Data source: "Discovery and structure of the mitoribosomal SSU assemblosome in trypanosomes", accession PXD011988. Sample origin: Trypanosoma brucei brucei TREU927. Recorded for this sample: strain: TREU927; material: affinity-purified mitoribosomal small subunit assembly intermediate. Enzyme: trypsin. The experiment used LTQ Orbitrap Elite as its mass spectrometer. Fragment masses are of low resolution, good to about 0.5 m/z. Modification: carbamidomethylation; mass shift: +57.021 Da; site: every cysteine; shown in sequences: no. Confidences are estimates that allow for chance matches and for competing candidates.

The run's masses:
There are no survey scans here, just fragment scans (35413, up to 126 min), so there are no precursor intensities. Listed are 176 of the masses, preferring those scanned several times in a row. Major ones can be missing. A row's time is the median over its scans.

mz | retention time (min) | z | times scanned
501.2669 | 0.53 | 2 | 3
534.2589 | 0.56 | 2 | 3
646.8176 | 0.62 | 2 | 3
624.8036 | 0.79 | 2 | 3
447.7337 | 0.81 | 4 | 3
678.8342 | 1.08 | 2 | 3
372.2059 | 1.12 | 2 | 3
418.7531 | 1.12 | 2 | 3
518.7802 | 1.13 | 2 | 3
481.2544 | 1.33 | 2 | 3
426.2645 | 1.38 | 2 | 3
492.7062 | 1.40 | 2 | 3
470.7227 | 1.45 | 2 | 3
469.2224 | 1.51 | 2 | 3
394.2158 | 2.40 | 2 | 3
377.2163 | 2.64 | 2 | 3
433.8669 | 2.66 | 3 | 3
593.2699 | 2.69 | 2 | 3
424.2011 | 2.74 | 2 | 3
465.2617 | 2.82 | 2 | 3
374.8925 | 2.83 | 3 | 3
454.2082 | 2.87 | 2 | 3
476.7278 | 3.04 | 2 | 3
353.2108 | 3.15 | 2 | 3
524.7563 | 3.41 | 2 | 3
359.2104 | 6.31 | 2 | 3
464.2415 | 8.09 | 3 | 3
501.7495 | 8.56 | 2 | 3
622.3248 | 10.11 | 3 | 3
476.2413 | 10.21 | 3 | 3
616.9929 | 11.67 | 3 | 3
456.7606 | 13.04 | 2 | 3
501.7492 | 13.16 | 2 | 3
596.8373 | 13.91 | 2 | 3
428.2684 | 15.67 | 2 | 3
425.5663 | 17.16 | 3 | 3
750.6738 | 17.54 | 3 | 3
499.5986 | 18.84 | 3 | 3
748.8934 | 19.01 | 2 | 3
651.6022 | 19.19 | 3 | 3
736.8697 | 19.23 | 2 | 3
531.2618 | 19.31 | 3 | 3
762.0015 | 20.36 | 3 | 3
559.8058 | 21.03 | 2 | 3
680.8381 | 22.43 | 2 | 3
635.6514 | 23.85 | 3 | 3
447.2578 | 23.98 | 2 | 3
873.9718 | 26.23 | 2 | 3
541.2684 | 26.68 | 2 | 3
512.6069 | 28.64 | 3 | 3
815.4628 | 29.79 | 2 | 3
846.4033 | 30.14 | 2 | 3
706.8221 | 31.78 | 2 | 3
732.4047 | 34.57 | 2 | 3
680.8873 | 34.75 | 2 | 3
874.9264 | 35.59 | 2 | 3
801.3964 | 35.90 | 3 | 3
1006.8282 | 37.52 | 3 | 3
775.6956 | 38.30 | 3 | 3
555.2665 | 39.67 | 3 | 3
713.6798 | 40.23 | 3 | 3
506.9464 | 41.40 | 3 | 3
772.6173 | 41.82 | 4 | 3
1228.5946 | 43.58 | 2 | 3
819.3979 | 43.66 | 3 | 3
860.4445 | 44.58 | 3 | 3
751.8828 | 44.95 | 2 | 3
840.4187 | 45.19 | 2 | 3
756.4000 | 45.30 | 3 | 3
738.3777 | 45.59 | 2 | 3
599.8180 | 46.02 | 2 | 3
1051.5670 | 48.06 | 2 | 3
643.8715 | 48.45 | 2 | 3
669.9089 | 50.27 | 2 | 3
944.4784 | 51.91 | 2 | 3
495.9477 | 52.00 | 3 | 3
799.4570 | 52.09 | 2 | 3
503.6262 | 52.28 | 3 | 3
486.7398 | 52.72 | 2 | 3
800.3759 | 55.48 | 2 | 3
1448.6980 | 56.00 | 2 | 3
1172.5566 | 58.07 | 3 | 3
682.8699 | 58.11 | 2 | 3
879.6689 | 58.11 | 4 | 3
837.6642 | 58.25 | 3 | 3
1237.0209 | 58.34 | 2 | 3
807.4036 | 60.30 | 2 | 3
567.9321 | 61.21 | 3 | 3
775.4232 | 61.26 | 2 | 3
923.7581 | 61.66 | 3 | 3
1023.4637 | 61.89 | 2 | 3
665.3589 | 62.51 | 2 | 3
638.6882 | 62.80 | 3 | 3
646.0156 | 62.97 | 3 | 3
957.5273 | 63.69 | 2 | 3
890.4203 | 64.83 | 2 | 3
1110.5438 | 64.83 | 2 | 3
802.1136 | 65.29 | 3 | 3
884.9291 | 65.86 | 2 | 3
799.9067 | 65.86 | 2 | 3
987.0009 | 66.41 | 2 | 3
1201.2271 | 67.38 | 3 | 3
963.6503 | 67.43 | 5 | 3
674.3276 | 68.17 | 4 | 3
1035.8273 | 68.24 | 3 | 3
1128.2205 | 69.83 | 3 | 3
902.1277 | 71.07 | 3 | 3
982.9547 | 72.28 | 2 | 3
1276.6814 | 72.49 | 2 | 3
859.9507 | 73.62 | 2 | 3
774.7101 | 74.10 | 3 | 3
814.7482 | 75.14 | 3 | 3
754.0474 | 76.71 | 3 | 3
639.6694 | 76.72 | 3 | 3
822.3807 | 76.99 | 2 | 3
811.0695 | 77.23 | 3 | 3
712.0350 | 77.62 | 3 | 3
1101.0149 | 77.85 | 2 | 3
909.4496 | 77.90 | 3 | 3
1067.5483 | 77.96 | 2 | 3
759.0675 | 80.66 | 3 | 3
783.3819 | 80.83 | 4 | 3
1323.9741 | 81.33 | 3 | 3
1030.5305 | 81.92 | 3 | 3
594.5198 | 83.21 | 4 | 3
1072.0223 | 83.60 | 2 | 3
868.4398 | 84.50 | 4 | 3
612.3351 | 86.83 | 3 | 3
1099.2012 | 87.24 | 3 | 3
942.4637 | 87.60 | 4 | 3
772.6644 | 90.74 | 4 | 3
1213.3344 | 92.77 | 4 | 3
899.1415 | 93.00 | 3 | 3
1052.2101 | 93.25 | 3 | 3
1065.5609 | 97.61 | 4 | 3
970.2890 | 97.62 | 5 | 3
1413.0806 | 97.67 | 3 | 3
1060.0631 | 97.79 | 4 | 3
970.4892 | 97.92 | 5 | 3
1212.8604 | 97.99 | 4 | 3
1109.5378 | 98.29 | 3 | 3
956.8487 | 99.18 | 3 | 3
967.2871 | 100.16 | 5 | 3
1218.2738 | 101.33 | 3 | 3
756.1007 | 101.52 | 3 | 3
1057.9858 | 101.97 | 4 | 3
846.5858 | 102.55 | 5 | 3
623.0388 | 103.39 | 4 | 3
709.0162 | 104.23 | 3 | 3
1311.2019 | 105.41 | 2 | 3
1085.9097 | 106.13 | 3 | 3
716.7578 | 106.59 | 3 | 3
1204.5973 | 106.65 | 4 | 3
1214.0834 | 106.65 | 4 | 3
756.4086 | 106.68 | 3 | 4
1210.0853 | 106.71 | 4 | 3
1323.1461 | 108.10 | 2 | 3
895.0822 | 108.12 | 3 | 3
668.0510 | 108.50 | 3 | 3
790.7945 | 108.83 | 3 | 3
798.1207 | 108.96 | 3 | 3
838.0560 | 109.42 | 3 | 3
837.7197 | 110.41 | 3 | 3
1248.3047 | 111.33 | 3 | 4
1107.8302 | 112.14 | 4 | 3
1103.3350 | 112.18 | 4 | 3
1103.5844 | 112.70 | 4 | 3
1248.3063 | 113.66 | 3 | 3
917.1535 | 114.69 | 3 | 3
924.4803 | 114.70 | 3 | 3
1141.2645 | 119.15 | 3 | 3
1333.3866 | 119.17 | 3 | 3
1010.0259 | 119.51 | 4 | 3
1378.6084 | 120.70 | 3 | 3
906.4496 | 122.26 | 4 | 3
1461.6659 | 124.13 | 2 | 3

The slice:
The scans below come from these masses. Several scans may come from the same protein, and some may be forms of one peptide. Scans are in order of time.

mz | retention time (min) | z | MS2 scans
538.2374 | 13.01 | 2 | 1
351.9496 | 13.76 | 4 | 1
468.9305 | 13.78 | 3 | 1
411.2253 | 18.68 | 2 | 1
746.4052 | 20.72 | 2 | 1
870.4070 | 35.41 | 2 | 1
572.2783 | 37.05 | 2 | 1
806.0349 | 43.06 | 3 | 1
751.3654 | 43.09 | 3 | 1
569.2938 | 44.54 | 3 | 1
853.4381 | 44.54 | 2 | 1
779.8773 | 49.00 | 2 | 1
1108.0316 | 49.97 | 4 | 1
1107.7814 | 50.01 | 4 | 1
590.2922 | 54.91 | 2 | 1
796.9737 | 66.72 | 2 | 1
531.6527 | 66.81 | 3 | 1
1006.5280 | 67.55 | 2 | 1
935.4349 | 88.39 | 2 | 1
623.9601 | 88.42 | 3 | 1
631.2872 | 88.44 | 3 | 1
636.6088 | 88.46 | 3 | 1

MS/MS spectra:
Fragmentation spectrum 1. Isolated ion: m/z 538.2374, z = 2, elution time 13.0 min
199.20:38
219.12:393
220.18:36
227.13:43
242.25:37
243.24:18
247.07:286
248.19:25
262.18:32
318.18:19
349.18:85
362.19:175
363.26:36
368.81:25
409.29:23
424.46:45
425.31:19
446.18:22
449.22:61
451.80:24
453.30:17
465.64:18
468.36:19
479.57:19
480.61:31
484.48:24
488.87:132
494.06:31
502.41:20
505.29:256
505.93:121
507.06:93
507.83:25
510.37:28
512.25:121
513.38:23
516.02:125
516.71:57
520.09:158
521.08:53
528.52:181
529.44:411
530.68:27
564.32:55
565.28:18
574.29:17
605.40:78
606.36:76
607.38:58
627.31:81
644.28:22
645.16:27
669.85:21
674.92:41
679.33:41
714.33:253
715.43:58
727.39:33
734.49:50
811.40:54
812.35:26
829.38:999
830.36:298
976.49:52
Assigned peaks:
- y7, 829.38
- parent-H2O²⁺, 529.44
- a2, 219.12
- y7 M+1, 830.36
- b2, 247.07
- y6, 714.33
- b3, 362.19
- y8²⁺, 488.87
- y4, 512.25
- y3, 349.18
- y5, 627.31
- b4, 449.22
- y6 M+1, 715.43
- b5, 564.32
- y7-H2O, 811.40
- y8, 976.49
- b3 M+1, 363.26
- b6, 727.39
- y2, 262.18
- y4 M+1, 513.38
- b5 M+1, 565.28
Call: VFDSDYSSR - high, 99%
Source protein: RNA-editing complex protein MP42 (Tb08.12O16.180, D6XMN0)

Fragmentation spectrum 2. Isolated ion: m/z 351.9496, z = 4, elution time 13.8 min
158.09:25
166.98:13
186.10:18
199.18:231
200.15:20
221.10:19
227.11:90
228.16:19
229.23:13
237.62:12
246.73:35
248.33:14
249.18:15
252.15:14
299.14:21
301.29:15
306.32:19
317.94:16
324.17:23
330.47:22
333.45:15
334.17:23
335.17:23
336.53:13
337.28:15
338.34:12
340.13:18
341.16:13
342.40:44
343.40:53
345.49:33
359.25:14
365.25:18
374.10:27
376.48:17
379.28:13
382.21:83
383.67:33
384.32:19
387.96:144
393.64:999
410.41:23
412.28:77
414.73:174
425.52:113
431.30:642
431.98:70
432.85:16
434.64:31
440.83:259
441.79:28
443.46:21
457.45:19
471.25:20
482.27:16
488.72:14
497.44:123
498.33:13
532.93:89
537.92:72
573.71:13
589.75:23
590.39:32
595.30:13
Assigned peaks:
- y10³⁺, 393.64
- y11³⁺, 431.30
- y7²⁺, 440.83
- a2, 199.18
- y8²⁺, 497.44
- b2, 227.11
- y9²⁺, 532.93
- b4, 412.28
- y6²⁺, 383.67
- b3-NH3, 324.17
Call: LINALNHHIMTK - high, 99%
Source protein: RNA-editing complex protein MP42 (Tb08.12O16.180, D6XMN0)

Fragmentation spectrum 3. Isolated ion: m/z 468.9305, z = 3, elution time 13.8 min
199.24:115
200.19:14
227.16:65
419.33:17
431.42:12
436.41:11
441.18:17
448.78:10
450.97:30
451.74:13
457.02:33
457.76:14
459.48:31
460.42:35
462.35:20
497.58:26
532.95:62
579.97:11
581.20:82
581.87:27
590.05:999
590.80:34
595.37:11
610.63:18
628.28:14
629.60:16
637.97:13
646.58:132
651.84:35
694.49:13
Assigned peaks:
- y10²⁺, 590.05
- y11²⁺, 646.58
- a2, 199.24
- y10-H2O²⁺ or y10-NH3²⁺, 581.20
- b2, 227.16
- y9²⁺, 532.95
Call: LINALNHHIMTK - high, 99%
Source protein: RNA-editing complex protein MP42 (Tb08.12O16.180, D6XMN0)

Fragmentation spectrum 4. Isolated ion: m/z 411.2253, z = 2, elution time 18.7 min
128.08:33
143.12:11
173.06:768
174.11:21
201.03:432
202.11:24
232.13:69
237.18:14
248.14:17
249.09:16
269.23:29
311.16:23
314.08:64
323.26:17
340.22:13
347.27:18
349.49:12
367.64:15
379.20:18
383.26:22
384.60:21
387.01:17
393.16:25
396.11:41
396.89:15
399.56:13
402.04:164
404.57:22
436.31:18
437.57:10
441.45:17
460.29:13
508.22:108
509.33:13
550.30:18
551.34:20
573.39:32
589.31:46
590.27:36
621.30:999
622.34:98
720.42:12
Assigned peaks:
- y5, 621.30
- a2, 173.06
- b2, 201.03
- parent-H2O²⁺, 402.04
- y4, 508.22
- y5 M+1, 622.34
- b3, 314.08
- y5²⁺, 311.16
- y4 M+1, 509.33
Call: SLLETMK - fairly high, 90%
Source protein: Cytochrome c oxidase subunit V, putative (Tb09.160.1820, Q38FK9)

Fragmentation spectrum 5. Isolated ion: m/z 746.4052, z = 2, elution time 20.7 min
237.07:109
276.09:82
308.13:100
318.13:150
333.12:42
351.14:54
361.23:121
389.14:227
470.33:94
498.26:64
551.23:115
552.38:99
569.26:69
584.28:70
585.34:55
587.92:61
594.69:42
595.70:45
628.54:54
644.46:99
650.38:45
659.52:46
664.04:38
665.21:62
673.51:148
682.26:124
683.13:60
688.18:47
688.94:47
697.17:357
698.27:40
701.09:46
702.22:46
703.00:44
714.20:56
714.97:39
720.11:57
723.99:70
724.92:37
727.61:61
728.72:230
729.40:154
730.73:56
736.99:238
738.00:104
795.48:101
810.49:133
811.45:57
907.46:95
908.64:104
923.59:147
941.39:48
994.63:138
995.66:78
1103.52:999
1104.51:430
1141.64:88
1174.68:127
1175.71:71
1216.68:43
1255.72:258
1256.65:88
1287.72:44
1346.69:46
Assigned peaks:
- y12²⁺, 697.17
- y11, 1255.72
- b12²⁺, 673.51
- y8, 923.59
- y9, 994.63
- y7, 810.49
- b6, 682.26
- b5-H2O, 551.23
- b2, 237.07
- b8, 908.64
- b7, 795.48
- y4 or a4, 470.33
- y11 M+1, 1256.65
- y10, 1141.64
- y2, 276.09
- y9 M+1, 995.66
- y5, 584.28
- b5, 569.26
- b4, 498.26
- b6 M+1, 683.13
- y7 M+1, 811.45
- y11²⁺, 628.54
- b3, 351.14
- b11, 1216.68
Call: VHNFALLLNHGEK - high, 99%
Source protein: Uncharacterized protein (Tb08.12O16.140, Q57YH2)

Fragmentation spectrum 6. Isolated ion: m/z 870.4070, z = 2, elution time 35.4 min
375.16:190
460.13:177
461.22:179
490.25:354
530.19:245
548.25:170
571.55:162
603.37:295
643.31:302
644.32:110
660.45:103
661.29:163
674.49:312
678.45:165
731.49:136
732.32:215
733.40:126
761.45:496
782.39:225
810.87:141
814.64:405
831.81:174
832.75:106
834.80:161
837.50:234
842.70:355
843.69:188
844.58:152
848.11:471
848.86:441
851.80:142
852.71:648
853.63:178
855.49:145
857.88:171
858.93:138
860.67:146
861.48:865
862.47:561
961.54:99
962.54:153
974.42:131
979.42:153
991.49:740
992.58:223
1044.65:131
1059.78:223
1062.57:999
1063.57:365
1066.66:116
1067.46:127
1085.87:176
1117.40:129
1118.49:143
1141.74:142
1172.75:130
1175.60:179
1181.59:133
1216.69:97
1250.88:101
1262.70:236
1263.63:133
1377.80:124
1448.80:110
Assigned peaks:
- y10, 1062.57
- parent-H2O²⁺, 861.48
- y9, 991.49
- y8, 862.47
- y7, 761.45
- y10 M+1, 1063.57
- y4, 490.25
- y6, 674.49
- y5, 603.37
- y12, 1262.70
- y9 M+1, 992.58
- b7-NH3, 732.32
- y3, 375.16
- b4-NH3, 461.22
- y11, 1175.60
- b5-NH3, 548.25
- b6, 678.45
- b6-NH3, 661.29
- b9, 979.42
- b9-NH3, 962.54
- b7-H2O, 731.49
- y12 M+1, 1263.63
- b7-NH3 M+1, 733.40
- y13, 1377.80
- b10, 1066.66
- y14, 1448.80
- b6-H2O, 660.45
- b9-H2O, 961.54
Call: QYADSLAETSALDEAR - high, 99%
Source protein: Uncharacterized protein (Tb08.12O16.140, Q57YH2)

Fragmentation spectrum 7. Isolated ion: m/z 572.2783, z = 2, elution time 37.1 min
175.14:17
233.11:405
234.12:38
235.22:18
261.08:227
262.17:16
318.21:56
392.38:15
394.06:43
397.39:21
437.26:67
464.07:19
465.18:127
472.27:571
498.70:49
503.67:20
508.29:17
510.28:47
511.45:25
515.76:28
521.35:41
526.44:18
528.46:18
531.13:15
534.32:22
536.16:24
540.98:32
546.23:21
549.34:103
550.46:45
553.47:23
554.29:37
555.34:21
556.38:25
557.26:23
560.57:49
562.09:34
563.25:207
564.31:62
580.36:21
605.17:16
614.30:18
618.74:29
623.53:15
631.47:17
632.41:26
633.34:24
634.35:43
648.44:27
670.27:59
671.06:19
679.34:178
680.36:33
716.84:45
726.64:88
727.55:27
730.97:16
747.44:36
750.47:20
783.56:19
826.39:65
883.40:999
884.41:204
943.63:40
Assigned peaks:
- y8, 883.40
- a2, 233.11
- b2, 261.08
- parent-H2O²⁺, 563.25
- y8 M+1, 884.41
- y6 or b6, 679.34
- y4 or b4, 465.18
- a4, 437.26
- y7, 826.39
- b3, 318.21
- y9²⁺, 498.70
- y3, 394.06
- y2, 234.12
- b5, 580.36
- y5-H2O, 546.23
- b7, 750.47
Call: FIGFDVACSK - high, 99%
Source protein: Uncharacterized protein (Tb08.12O16.140, Q57YH2)

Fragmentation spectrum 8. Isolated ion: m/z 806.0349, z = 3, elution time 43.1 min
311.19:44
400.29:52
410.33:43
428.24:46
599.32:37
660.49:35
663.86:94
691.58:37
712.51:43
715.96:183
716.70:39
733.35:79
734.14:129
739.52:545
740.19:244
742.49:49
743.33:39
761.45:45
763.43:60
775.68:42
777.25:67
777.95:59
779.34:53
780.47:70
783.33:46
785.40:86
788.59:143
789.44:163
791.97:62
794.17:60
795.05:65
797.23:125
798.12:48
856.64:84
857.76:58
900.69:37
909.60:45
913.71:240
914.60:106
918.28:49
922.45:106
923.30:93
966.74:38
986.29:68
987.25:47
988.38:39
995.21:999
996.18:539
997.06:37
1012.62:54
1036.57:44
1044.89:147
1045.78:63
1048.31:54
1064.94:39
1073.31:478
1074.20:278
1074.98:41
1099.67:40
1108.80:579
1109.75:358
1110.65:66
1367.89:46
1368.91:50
Assigned peaks: nothing assigned
Call: no confident match

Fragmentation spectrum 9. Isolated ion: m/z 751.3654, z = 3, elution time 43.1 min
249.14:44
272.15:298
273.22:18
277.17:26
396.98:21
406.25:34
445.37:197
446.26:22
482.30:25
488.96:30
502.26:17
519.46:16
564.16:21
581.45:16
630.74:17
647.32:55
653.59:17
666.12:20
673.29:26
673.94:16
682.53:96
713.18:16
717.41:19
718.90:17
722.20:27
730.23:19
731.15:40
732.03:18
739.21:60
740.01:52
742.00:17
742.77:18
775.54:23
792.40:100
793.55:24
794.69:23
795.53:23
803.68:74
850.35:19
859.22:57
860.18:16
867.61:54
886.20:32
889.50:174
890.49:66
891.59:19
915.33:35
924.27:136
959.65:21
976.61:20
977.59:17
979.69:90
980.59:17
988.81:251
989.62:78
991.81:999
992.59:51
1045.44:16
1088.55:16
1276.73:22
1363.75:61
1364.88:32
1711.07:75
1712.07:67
Assigned peaks:
- y17²⁺, 988.81
- y7²⁺, 445.37
- y7, 889.50
- y16²⁺, 924.27
- y6, 792.40
- b12²⁺, 682.53
- y17-H2O²⁺, 979.69
- y14²⁺, 803.68
- y7 M+1, 890.49
- b12, 1363.75
- y15²⁺, 867.61
- a2, 249.14
- b3, 406.25
- b12 M+1, 1364.88
- b16²⁺, 886.20
- y8²⁺, 488.96
- b2, 277.17
- y3, 482.30
- y6 M+1, 793.55
- b6, 775.54
- b11, 1276.73
- y6²⁺, 396.98
- y8, 976.61
Call: YIELQKPSMGESPPNVFCR - high, 99%
Source protein: Uncharacterized protein (Tb08.12O16.140, Q57YH2)

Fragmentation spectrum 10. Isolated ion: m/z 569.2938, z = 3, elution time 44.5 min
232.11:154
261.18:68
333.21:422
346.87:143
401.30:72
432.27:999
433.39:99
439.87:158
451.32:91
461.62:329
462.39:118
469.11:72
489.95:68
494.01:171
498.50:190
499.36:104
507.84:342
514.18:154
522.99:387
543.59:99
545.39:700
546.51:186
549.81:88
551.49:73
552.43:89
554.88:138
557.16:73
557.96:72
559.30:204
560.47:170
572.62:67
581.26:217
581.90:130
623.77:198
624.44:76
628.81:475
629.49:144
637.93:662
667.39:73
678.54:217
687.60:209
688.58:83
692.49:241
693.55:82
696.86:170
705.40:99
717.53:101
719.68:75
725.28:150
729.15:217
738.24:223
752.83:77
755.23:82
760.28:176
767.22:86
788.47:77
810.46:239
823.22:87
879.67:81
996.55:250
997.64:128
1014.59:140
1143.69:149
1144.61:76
Assigned peaks:
- y4, 432.27
- y5, 545.39
- b10²⁺, 637.93
- b10-H2O²⁺, 628.81
- y3, 333.21
- b8²⁺, 507.84
- y6, 692.49
- b12²⁺, 738.24
- b11-H2O²⁺, 678.54
- b11²⁺, 687.60
- y5 M+1, 546.51
- y7²⁺, 439.87
- y2, 232.11
- y12²⁺, 725.28
- y6²⁺, 346.87
- b8, 1014.59
- y4 M+1, 433.39
- y6 M+1, 693.55
- b5-H2O, 624.44
Call: EQLRDGEWFLVTGR - high, 99%
Source protein: RNA-editing complex protein MP42 (Tb08.12O16.180, D6XMN0)

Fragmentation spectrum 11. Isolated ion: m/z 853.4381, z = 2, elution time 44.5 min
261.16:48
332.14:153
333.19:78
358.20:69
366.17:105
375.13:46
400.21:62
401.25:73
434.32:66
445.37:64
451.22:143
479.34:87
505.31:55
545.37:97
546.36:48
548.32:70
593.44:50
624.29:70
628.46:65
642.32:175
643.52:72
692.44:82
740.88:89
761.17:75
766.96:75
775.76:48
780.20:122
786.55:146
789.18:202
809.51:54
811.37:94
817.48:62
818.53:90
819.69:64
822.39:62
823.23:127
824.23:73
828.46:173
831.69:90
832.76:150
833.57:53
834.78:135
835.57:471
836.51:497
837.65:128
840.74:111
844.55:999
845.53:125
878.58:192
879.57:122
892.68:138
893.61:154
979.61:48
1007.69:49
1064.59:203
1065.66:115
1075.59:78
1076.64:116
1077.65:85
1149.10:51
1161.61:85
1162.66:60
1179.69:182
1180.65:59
Assigned peaks:
- parent-H2O²⁺, 844.55
- y9, 1064.59
- y13²⁺, 789.18
- y7, 878.58
- y10, 1179.69
- b5, 642.32
- b7, 828.46
- y7 M+1, 879.57
- y9 M+1, 1065.66
- y5, 545.37
- b7-NH3, 811.37
- b9, 1161.61
- y6, 692.44
- b5 M+1, 643.52
- b5-H2O, 624.29
- y10 M+1, 1180.65
- y8, 1007.69
Call: EQLRDGEWFLVTGR - high, 99%
Source protein: RNA-editing complex protein MP42 (Tb08.12O16.180, D6XMN0)

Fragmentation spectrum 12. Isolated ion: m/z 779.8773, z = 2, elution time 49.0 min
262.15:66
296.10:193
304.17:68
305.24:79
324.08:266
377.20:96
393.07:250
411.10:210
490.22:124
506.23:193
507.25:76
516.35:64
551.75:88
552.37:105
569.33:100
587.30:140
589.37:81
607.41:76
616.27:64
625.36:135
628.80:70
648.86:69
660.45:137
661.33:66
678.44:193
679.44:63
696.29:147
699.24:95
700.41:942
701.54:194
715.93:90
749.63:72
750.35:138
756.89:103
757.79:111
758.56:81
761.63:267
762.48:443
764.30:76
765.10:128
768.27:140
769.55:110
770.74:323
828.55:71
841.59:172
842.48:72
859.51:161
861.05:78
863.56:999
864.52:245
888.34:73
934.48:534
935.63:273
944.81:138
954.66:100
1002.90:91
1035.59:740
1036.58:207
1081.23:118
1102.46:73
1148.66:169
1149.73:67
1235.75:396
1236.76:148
Assigned peaks:
- y7, 863.56
- y6, 700.41
- y9, 1035.59
- y8, 934.48
- y11, 1235.75
- parent-H2O²⁺, 770.74
- y8 M+1, 935.63
- b2, 324.08
- b3-H2O, 393.07
- y7 M+1, 864.52
- b3, 411.10
- y9 M+1, 1036.58
- y6 M+1, 701.54
- a2, 296.10
- b4-H2O, 506.23
- b6-H2O, 678.44
- y10, 1148.66
- b7, 859.51
- y11 M+1, 1236.76
- b6, 696.29
- b5, 625.36
- y4, 490.22
- y3, 377.20
- b4-H2O M+1, 507.25
- b5-H2O, 607.41
- y10 M+1, 1149.73
- y2, 262.15
- b6-H2O M+1, 679.44
Call: CYSLTAYPILDDK - high, 99%
Source protein: Cytochrome c oxidase subunit V, putative (Tb09.160.1820, Q38FK9)

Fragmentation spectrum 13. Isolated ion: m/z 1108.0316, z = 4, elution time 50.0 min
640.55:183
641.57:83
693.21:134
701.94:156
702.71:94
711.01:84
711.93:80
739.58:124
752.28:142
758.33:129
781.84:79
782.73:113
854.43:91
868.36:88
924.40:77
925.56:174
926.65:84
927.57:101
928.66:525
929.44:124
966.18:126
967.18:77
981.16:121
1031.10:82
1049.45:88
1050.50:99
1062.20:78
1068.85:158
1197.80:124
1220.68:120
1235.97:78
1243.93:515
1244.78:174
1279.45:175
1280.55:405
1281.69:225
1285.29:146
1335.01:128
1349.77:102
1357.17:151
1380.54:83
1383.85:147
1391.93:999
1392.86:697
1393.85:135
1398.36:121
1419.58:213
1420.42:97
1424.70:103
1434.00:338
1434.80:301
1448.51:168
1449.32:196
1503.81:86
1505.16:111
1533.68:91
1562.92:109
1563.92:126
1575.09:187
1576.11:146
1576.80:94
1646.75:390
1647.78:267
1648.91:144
Assigned peaks:
- y25²⁺, 1391.93
- y22²⁺, 1243.93
- y11, 1280.55
- b15, 1646.75
- b26²⁺, 1434.00
- b15 M+1, 1647.78
- y11 M+1, 1281.69
- b29²⁺, 1575.09
- y5, 640.55
- y8, 925.56
- y26²⁺, 1448.51
- y34³⁺, 1285.29
- y14 M+1, 1563.92
- y26³⁺, 966.18
- y32³⁺, 1197.80
- y6 or b7, 739.58
- y18²⁺, 981.16
- b25²⁺, 1398.36
- y27²⁺, 1505.16
- y14, 1562.92
- b29³⁺, 1050.50
- b14, 1533.68
- y7, 868.36
- b13²⁺, 711.01
- y8 M+1, 926.65
- y5 M+1, 641.57
- y37³⁺, 1380.54
- y14²⁺, 781.84
- b10, 1062.20
- y17²⁺, 924.40
Call: SAMGTQYVHSQETILPQAPQYHLDVAPNAPEEGEVAAHWR via the M+1 peak - low, 45%; alternatively SAMGTQYVHSQETILPQAPQ(deam)YHLDVAPNAPEEGEVAAHWR - very low, 30%; alternatively SAMGTQYVHSQETILPQ(deam)APQYHLDVAPNAPEEGEVAAHWR - very low, 10%
Source protein: RNA-editing complex protein MP42 (Tb08.12O16.180, D6XMN0)

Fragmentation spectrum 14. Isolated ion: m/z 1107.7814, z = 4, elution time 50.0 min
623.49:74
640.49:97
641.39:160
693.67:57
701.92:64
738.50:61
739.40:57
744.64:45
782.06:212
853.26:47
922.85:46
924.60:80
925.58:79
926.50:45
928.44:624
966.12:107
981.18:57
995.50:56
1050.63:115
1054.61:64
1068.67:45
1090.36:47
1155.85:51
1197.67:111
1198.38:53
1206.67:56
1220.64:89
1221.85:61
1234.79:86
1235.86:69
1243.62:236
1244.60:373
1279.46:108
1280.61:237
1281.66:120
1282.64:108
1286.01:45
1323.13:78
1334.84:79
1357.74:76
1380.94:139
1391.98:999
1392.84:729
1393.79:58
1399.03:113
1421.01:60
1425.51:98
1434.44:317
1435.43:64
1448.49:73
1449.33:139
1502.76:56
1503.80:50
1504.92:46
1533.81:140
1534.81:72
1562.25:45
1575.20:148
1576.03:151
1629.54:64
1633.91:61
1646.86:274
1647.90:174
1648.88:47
Assigned peaks:
- y25²⁺, 1391.98
- y25³⁺, 928.44
- b15, 1646.86
- y11, 1280.61
- y22²⁺, 1243.62
- y14²⁺, 782.06
- b15 M+1, 1647.90
- b29²⁺, 1575.20
- b14, 1533.81
- y11 M+1, 1281.66
- b29³⁺, 1050.63
- y32³⁺, 1197.67
- y23²⁺, 1279.46
- y26³⁺, 966.12
- y5, 640.49
- b22²⁺ or y22-H2O²⁺, 1234.79
- y17²⁺, 924.60
- y26²⁺, 1448.49
- b14 M+1, 1534.81
- y9, 1054.61
- y15, 1633.91
- y18²⁺, 981.18
Call: SAMGTQYVHSQETILPQAPQYHLDVAPNAPEEGEVAAHWR - fairly high, 90%
Source protein: RNA-editing complex protein MP42 (Tb08.12O16.180, D6XMN0)

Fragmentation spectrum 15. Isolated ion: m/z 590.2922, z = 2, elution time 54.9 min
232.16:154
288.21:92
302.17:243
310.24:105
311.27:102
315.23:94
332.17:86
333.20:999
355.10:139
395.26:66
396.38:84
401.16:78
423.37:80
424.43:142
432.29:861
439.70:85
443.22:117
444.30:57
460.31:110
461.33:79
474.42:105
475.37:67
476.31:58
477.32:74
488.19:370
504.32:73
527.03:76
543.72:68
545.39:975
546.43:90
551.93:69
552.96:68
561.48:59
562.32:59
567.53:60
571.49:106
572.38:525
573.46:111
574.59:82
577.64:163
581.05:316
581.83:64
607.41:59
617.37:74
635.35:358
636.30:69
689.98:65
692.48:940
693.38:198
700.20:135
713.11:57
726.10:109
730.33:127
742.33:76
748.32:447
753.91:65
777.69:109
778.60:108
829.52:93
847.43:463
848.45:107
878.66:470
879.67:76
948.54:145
Compared with scan 10, this peptide measures about 526.29 Da lighter. Shared peaks include that scan's y2, y3, y4, y5, y6 and y7²⁺. Moved by the same mass: scan 10's b8 to 488.19 (b4 here).
Assigned peaks:
- y3, 333.20
- y5, 545.39
- y6, 692.48
- y4, 432.29
- y7, 878.66
- b7, 847.43
- b6, 748.32
- b4, 488.19
- b5, 635.35
- parent-H2O²⁺, 581.05
- b3, 302.17
- y6 M+1, 693.38
- y2, 232.16
- b8, 948.54
- b6-H2O, 730.33
- a4, 460.31
- b7 M+1, 848.45
- y3-H2O, 315.23
- b7-H2O, 829.52
- y5 M+1, 546.43
- y7²⁺, 439.70
- y7 M+1, 879.67
- b5-H2O, 617.37
- y8²⁺, 504.32
- b5 M+1, 636.30
Call: DGEWFLVTGR - high, 99%
Source protein: RNA-editing complex protein MP42 (Tb08.12O16.180, D6XMN0)

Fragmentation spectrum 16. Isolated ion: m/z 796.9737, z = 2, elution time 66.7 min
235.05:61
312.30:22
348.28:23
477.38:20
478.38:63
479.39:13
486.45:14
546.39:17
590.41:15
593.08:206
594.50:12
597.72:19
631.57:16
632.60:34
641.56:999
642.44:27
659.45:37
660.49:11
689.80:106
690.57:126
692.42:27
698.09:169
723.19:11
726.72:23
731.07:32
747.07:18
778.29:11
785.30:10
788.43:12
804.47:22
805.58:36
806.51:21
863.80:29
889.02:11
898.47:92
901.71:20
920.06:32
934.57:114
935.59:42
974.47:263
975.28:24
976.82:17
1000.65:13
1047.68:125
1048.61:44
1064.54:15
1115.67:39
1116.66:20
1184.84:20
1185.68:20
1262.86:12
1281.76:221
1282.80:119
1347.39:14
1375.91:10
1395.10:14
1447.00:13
Assigned peaks:
- y11²⁺, 641.56
- y11, 1281.76
- y10²⁺, 593.08
- y12²⁺, 698.09
- y9, 1047.68
- y11 M+1, 1282.80
- y8, 934.57
- y4, 478.38
- y9 M+1, 1048.61
- y8 M+1, 935.59
- b10, 1115.67
- b6, 659.45
- y7, 805.58
- y6, 692.42
- b3, 312.30
- y7 M+1, 806.51
- b10 M+1, 1116.66
- b5, 546.39
- b9, 1000.65
- y4 M+1, 479.39
- b6 M+1, 660.49
Call: VVIPHIELVDFLAK - high, 99%
Source protein: Cytochrome c oxidase subunit V, putative (Tb09.160.1820, Q38FK9)

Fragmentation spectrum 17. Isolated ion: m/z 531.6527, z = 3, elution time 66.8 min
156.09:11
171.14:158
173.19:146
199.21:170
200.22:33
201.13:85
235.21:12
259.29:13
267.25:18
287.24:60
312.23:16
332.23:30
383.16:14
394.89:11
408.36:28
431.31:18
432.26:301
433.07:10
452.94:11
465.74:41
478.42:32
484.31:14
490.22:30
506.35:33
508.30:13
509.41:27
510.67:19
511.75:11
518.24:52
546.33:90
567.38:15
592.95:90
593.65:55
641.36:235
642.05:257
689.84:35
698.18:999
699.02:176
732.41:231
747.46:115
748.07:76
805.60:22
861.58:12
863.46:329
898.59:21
The same neutral mass as scan 16, at another charge and at about the same time. Shared peaks include scan 16's b5, y4, y7, y10²⁺ and y12²⁺.
Assigned peaks:
- y12²⁺, 698.18
- y11²⁺ or b6-H2O, 641.36
- b2, 199.21
- a2, 171.14
- y13²⁺, 747.46
- y10²⁺, 592.95
- b5, 546.33
- y2-NH3, 201.13
- y12³⁺, 465.74
- y4, 478.42
- y7, 805.60
Call: VVIPHIELVDFLAK - high, 99%
Source protein: Cytochrome c oxidase subunit V, putative (Tb09.160.1820, Q38FK9)

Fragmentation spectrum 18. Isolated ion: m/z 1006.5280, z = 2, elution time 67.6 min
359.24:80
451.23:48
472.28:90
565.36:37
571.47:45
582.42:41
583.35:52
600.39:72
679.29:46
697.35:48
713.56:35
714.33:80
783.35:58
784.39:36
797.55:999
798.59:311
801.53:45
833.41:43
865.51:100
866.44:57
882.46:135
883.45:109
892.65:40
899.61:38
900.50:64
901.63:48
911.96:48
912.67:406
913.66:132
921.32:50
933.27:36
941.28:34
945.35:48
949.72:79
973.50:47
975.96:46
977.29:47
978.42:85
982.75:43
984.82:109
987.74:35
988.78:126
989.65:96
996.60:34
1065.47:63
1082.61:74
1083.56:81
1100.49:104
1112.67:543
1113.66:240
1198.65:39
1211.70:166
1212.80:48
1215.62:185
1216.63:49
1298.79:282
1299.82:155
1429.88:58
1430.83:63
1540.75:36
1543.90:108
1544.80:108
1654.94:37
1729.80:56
Assigned peaks:
- y7, 797.55
- y10, 1112.67
- y8, 912.67
- y7 M+1, 798.59
- y12, 1298.79
- y10 M+1, 1113.66
- b12, 1215.62
- y11, 1211.70
- y12 M+1, 1299.82
- b9-H2O, 882.46
- y8 M+1, 913.66
- y14 M+1, 1544.80
- y14, 1543.90
- b11, 1100.49
- y16²⁺, 865.51
- y4, 472.28
- b11-NH3, 1083.56
- y3, 359.24
- b7, 714.33
- y18²⁺, 949.72
- b11-H2O, 1082.61
- b9, 900.50
- y13 M+1, 1430.83
- b8-H2O, 783.35
- y13, 1429.88
- y16, 1729.80
- b6, 583.35
- b12 M+1, 1216.63
- b5-H2O, 451.23
- b7-NH3, 697.35
- y11 M+1, 1212.80
- y5, 571.47
- b8, 801.53
- b12-NH3, 1198.65
- b6-H2O, 565.36
- b15, 1540.75
- b10-NH3, 996.60
Call: NPASVNMSVLSDPEVLLAR - high, 99%
Source protein: Uncharacterized protein (Tb08.12O16.140, Q57YH2)

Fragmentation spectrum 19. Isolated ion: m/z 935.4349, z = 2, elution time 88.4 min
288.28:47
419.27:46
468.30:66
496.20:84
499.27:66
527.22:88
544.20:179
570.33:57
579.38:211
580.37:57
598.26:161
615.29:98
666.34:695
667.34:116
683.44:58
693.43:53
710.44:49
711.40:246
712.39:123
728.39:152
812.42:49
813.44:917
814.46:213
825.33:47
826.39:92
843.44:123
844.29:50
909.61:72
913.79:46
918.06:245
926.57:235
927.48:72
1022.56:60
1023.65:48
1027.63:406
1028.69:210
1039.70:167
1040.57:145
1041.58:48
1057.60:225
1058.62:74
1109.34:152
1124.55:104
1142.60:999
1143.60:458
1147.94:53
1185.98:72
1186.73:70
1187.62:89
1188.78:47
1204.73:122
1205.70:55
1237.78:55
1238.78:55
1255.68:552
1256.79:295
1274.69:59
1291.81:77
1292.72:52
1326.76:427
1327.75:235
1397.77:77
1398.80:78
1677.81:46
Assigned peaks:
- y9, 1142.60
- y6, 813.44
- y5, 666.34
- y10, 1255.68
- y9 M+1, 1143.60
- y11, 1326.76
- y8, 1027.63
- y10 M+1, 1256.79
- b7-NH3, 711.40
- y7, 926.57
- y11 M+1, 1327.75
- b10, 1057.60
- y6 M+1, 814.46
- y4, 579.38
- y8 M+1, 1028.69
- b5, 544.20
- b10-H2O, 1039.70
- b6-NH3, 598.26
- b7, 728.39
- b7-NH3 M+1, 712.39
- b8, 843.44
- b11, 1204.73
- y5 M+1, 667.34
- y9-H2O, 1124.55
- b6, 615.29
- b8-NH3, 826.39
- b11-NH3, 1187.62
- b5-NH3, 527.22
- y12 M+1, 1398.80
- b12, 1291.81
- y12, 1397.77
- b10 M+1, 1058.62
- y7-NH3, 909.61
- b11-H2O, 1186.73
- b12-NH3, 1274.69
- y4 M+1, 580.37
- b11 M+1, 1205.70
- y10-H2O, 1237.78
- y10-NH3, 1238.78
- b12 M+1, 1292.72
- b8 M+1, 844.29
- b7-H2O, 710.44
- y2, 288.28
- b8-H2O, 825.33
- b11-NH3 M+1, 1188.78
- b15-H2O, 1677.81
- y3, 419.27
Call: GWDNAALDTIFSCMLR - high, 99%
Source protein: Cytochrome c oxidase subunit V, putative (Tb09.160.1820, Q38FK9)

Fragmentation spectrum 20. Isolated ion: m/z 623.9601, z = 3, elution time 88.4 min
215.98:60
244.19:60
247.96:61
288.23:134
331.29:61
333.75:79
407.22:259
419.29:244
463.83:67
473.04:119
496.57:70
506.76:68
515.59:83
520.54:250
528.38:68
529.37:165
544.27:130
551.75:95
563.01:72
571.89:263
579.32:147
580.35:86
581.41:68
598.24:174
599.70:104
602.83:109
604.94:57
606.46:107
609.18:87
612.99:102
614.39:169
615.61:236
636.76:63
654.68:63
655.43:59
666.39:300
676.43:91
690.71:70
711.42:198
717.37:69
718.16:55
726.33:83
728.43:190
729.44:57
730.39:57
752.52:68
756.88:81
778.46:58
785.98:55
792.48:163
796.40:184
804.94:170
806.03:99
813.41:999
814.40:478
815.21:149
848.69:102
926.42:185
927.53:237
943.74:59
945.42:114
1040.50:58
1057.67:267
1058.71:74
Same neutral mass as scan 19, at another charge and at about the same time. Shared peaks include scan 19's b5, b7, b10, y2, y3, y4, y5 and y6.
Assigned peaks:
- y6, 813.41
- y6 M+1, 814.40
- y5, 666.39
- b10, 1057.67
- y9²⁺, 571.89
- y6²⁺, 407.22
- y3, 419.29
- b7-NH3, 711.42
- b7, 728.43
- y7 or b9-H2O, 926.42
- y6-NH3, 796.40
- b6-NH3, 598.24
- y14-H2O²⁺, 804.94
- b10²⁺, 529.37
- y4, 579.32
- y2, 288.23
- b5, 544.27
- b9²⁺, 473.04
- b11²⁺, 602.83
- b15²⁺, 848.69
- b13²⁺, 726.33
- y5²⁺, 333.75
- b10 M+1, 1058.71
- b13-H2O²⁺, 717.37
- b2, 244.19
- b10-NH3, 1040.50
- b7 M+1, 729.44
Call: GWDNAALDTIFSCMLR - high, 99%
Source protein: Cytochrome c oxidase subunit V, putative (Tb09.160.1820, Q38FK9)

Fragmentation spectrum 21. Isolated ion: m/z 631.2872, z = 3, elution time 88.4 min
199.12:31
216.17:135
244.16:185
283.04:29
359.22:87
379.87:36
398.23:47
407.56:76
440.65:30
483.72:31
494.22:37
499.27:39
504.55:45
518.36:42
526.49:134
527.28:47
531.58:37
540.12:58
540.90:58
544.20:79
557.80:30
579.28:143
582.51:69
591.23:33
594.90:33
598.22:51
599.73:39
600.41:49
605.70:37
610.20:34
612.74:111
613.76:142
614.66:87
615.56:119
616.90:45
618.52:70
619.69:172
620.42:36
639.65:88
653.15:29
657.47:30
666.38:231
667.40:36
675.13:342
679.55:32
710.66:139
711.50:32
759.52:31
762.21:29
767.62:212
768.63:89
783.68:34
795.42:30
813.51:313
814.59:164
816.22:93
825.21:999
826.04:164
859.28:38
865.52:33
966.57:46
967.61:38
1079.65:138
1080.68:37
Against scan 20, the neutral mass is about 21.98 Da heavier. The peaks in common include scan 20's b2, b5, y4, y5 and y6. Shifted by that mass, divided by the ion's charge: scan 20's b10 to 1079.65, b11²⁺ to 613.76.
Assigned peaks:
- y14²⁺, 825.21
- y11²⁺, 675.13
- y6, 813.51
- y5, 666.38
- y13²⁺, 767.62
- b2, 244.16
- y6 M+1, 814.59
- y4, 579.28
- b11²⁺, 613.76
- y12²⁺, 710.66
- b10, 1079.65
- a2, 216.17
- b6, 615.56
- y14-H2O²⁺, 816.22
- y10²⁺, 639.65
- b3, 359.22
- b5, 544.20
- b9, 966.57
- b10 M+1, 1080.68
- y5 M+1, 667.40
- b8, 865.52
- b12²⁺, 657.47
- y6-H2O, 795.42
Call: GWDNAALDTIFSCMLR plus a sodium ion in place of a proton (+21.982 Da), site not determined - fairly high, 90%
Source protein: Cytochrome c oxidase subunit V, putative (Tb09.160.1820, Q38FK9)

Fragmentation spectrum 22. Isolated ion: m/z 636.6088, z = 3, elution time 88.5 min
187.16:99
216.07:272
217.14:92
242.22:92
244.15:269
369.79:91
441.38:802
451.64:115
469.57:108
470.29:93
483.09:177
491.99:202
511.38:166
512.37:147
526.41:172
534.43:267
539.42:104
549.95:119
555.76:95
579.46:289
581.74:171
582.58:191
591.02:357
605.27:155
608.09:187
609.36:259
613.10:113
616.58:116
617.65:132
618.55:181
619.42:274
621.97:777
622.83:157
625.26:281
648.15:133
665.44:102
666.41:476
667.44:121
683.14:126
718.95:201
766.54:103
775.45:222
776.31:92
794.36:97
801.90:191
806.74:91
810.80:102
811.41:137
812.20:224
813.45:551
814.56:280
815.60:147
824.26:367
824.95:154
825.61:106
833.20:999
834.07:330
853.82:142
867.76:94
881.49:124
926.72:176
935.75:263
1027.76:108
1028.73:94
Assigned peaks: nothing assigned
Call: none found

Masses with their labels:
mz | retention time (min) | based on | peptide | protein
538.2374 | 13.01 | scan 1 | VFDSDYSSR | Tb08.12O16.180
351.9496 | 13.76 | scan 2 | LINALNHHIMTK | Tb08.12O16.180
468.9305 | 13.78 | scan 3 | LINALNHHIMTK | Tb08.12O16.180
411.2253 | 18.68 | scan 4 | SLLETMK | Cytochrome c oxidase subunit V, putative (Q38FK9)
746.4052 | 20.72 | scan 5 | VHNFALLLNHGEK | Tb08.12O16.140
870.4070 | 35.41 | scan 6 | QYADSLAETSALDEAR | Tb08.12O16.140
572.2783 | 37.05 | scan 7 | FIGFDVACSK | Tb08.12O16.140
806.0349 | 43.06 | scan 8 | unlabelled | -
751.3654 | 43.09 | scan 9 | YIELQKPSMGESPPNVFCR | Tb08.12O16.140
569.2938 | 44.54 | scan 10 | EQLRDGEWFLVTGR | Tb08.12O16.180
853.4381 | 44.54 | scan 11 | EQLRDGEWFLVTGR | Tb08.12O16.180
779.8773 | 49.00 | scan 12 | CYSLTAYPILDDK | Cytochrome c oxidase subunit V, putative (Q38FK9)
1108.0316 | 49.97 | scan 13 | SAMGTQYVHSQETILPQAPQYHLDVAPNAPEEGEVAAHWR via the M+1 peak (uncertain) | Tb08.12O16.180
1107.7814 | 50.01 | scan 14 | SAMGTQYVHSQETILPQAPQYHLDVAPNAPEEGEVAAHWR | Tb08.12O16.180
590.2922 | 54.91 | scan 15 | DGEWFLVTGR | Tb08.12O16.180
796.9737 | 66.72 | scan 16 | VVIPHIELVDFLAK | Cytochrome c oxidase subunit V, putative (Q38FK9)
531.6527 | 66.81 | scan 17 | VVIPHIELVDFLAK | Cytochrome c oxidase subunit V, putative (Q38FK9)
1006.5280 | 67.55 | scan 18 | NPASVNMSVLSDPEVLLAR | Tb08.12O16.140
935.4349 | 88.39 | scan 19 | GWDNAALDTIFSCMLR | Cytochrome c oxidase subunit V, putative (Q38FK9)
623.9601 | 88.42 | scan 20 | GWDNAALDTIFSCMLR | Cytochrome c oxidase subunit V, putative (Q38FK9)
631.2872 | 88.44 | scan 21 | GWDNAALDTIFSCMLR and a sodium ion in place of a proton (+21.982 Da), position not fixed by the fragments | Cytochrome c oxidase subunit V, putative (Q38FK9)
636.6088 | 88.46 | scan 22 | unlabelled | -

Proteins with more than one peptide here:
- Scans 1, 2, 3, 10, 11, 13, 14 and 15: 5 peptides of RNA-editing complex protein MP42 (Tb08.12O16.180, D6XMN0). These scans cover residues 62-73, 248-287, 337-345 and 348-361 of its 393 residues.
- Scans 4, 12, 16, 17, 19, 20 and 21: 4 peptides of Cytochrome c oxidase subunit V, putative (Tb09.160.1820, Q38FK9). These scans cover residues 22-37, 92-104 and 130-150 of its 196 residues.
- Scans 5, 6, 7, 9 and 18: 5 peptides of Uncharacterized protein (Tb08.12O16.140, Q57YH2). These scans cover residues 41-56, 126-148, 213-231 and 296-314 of its 355 residues.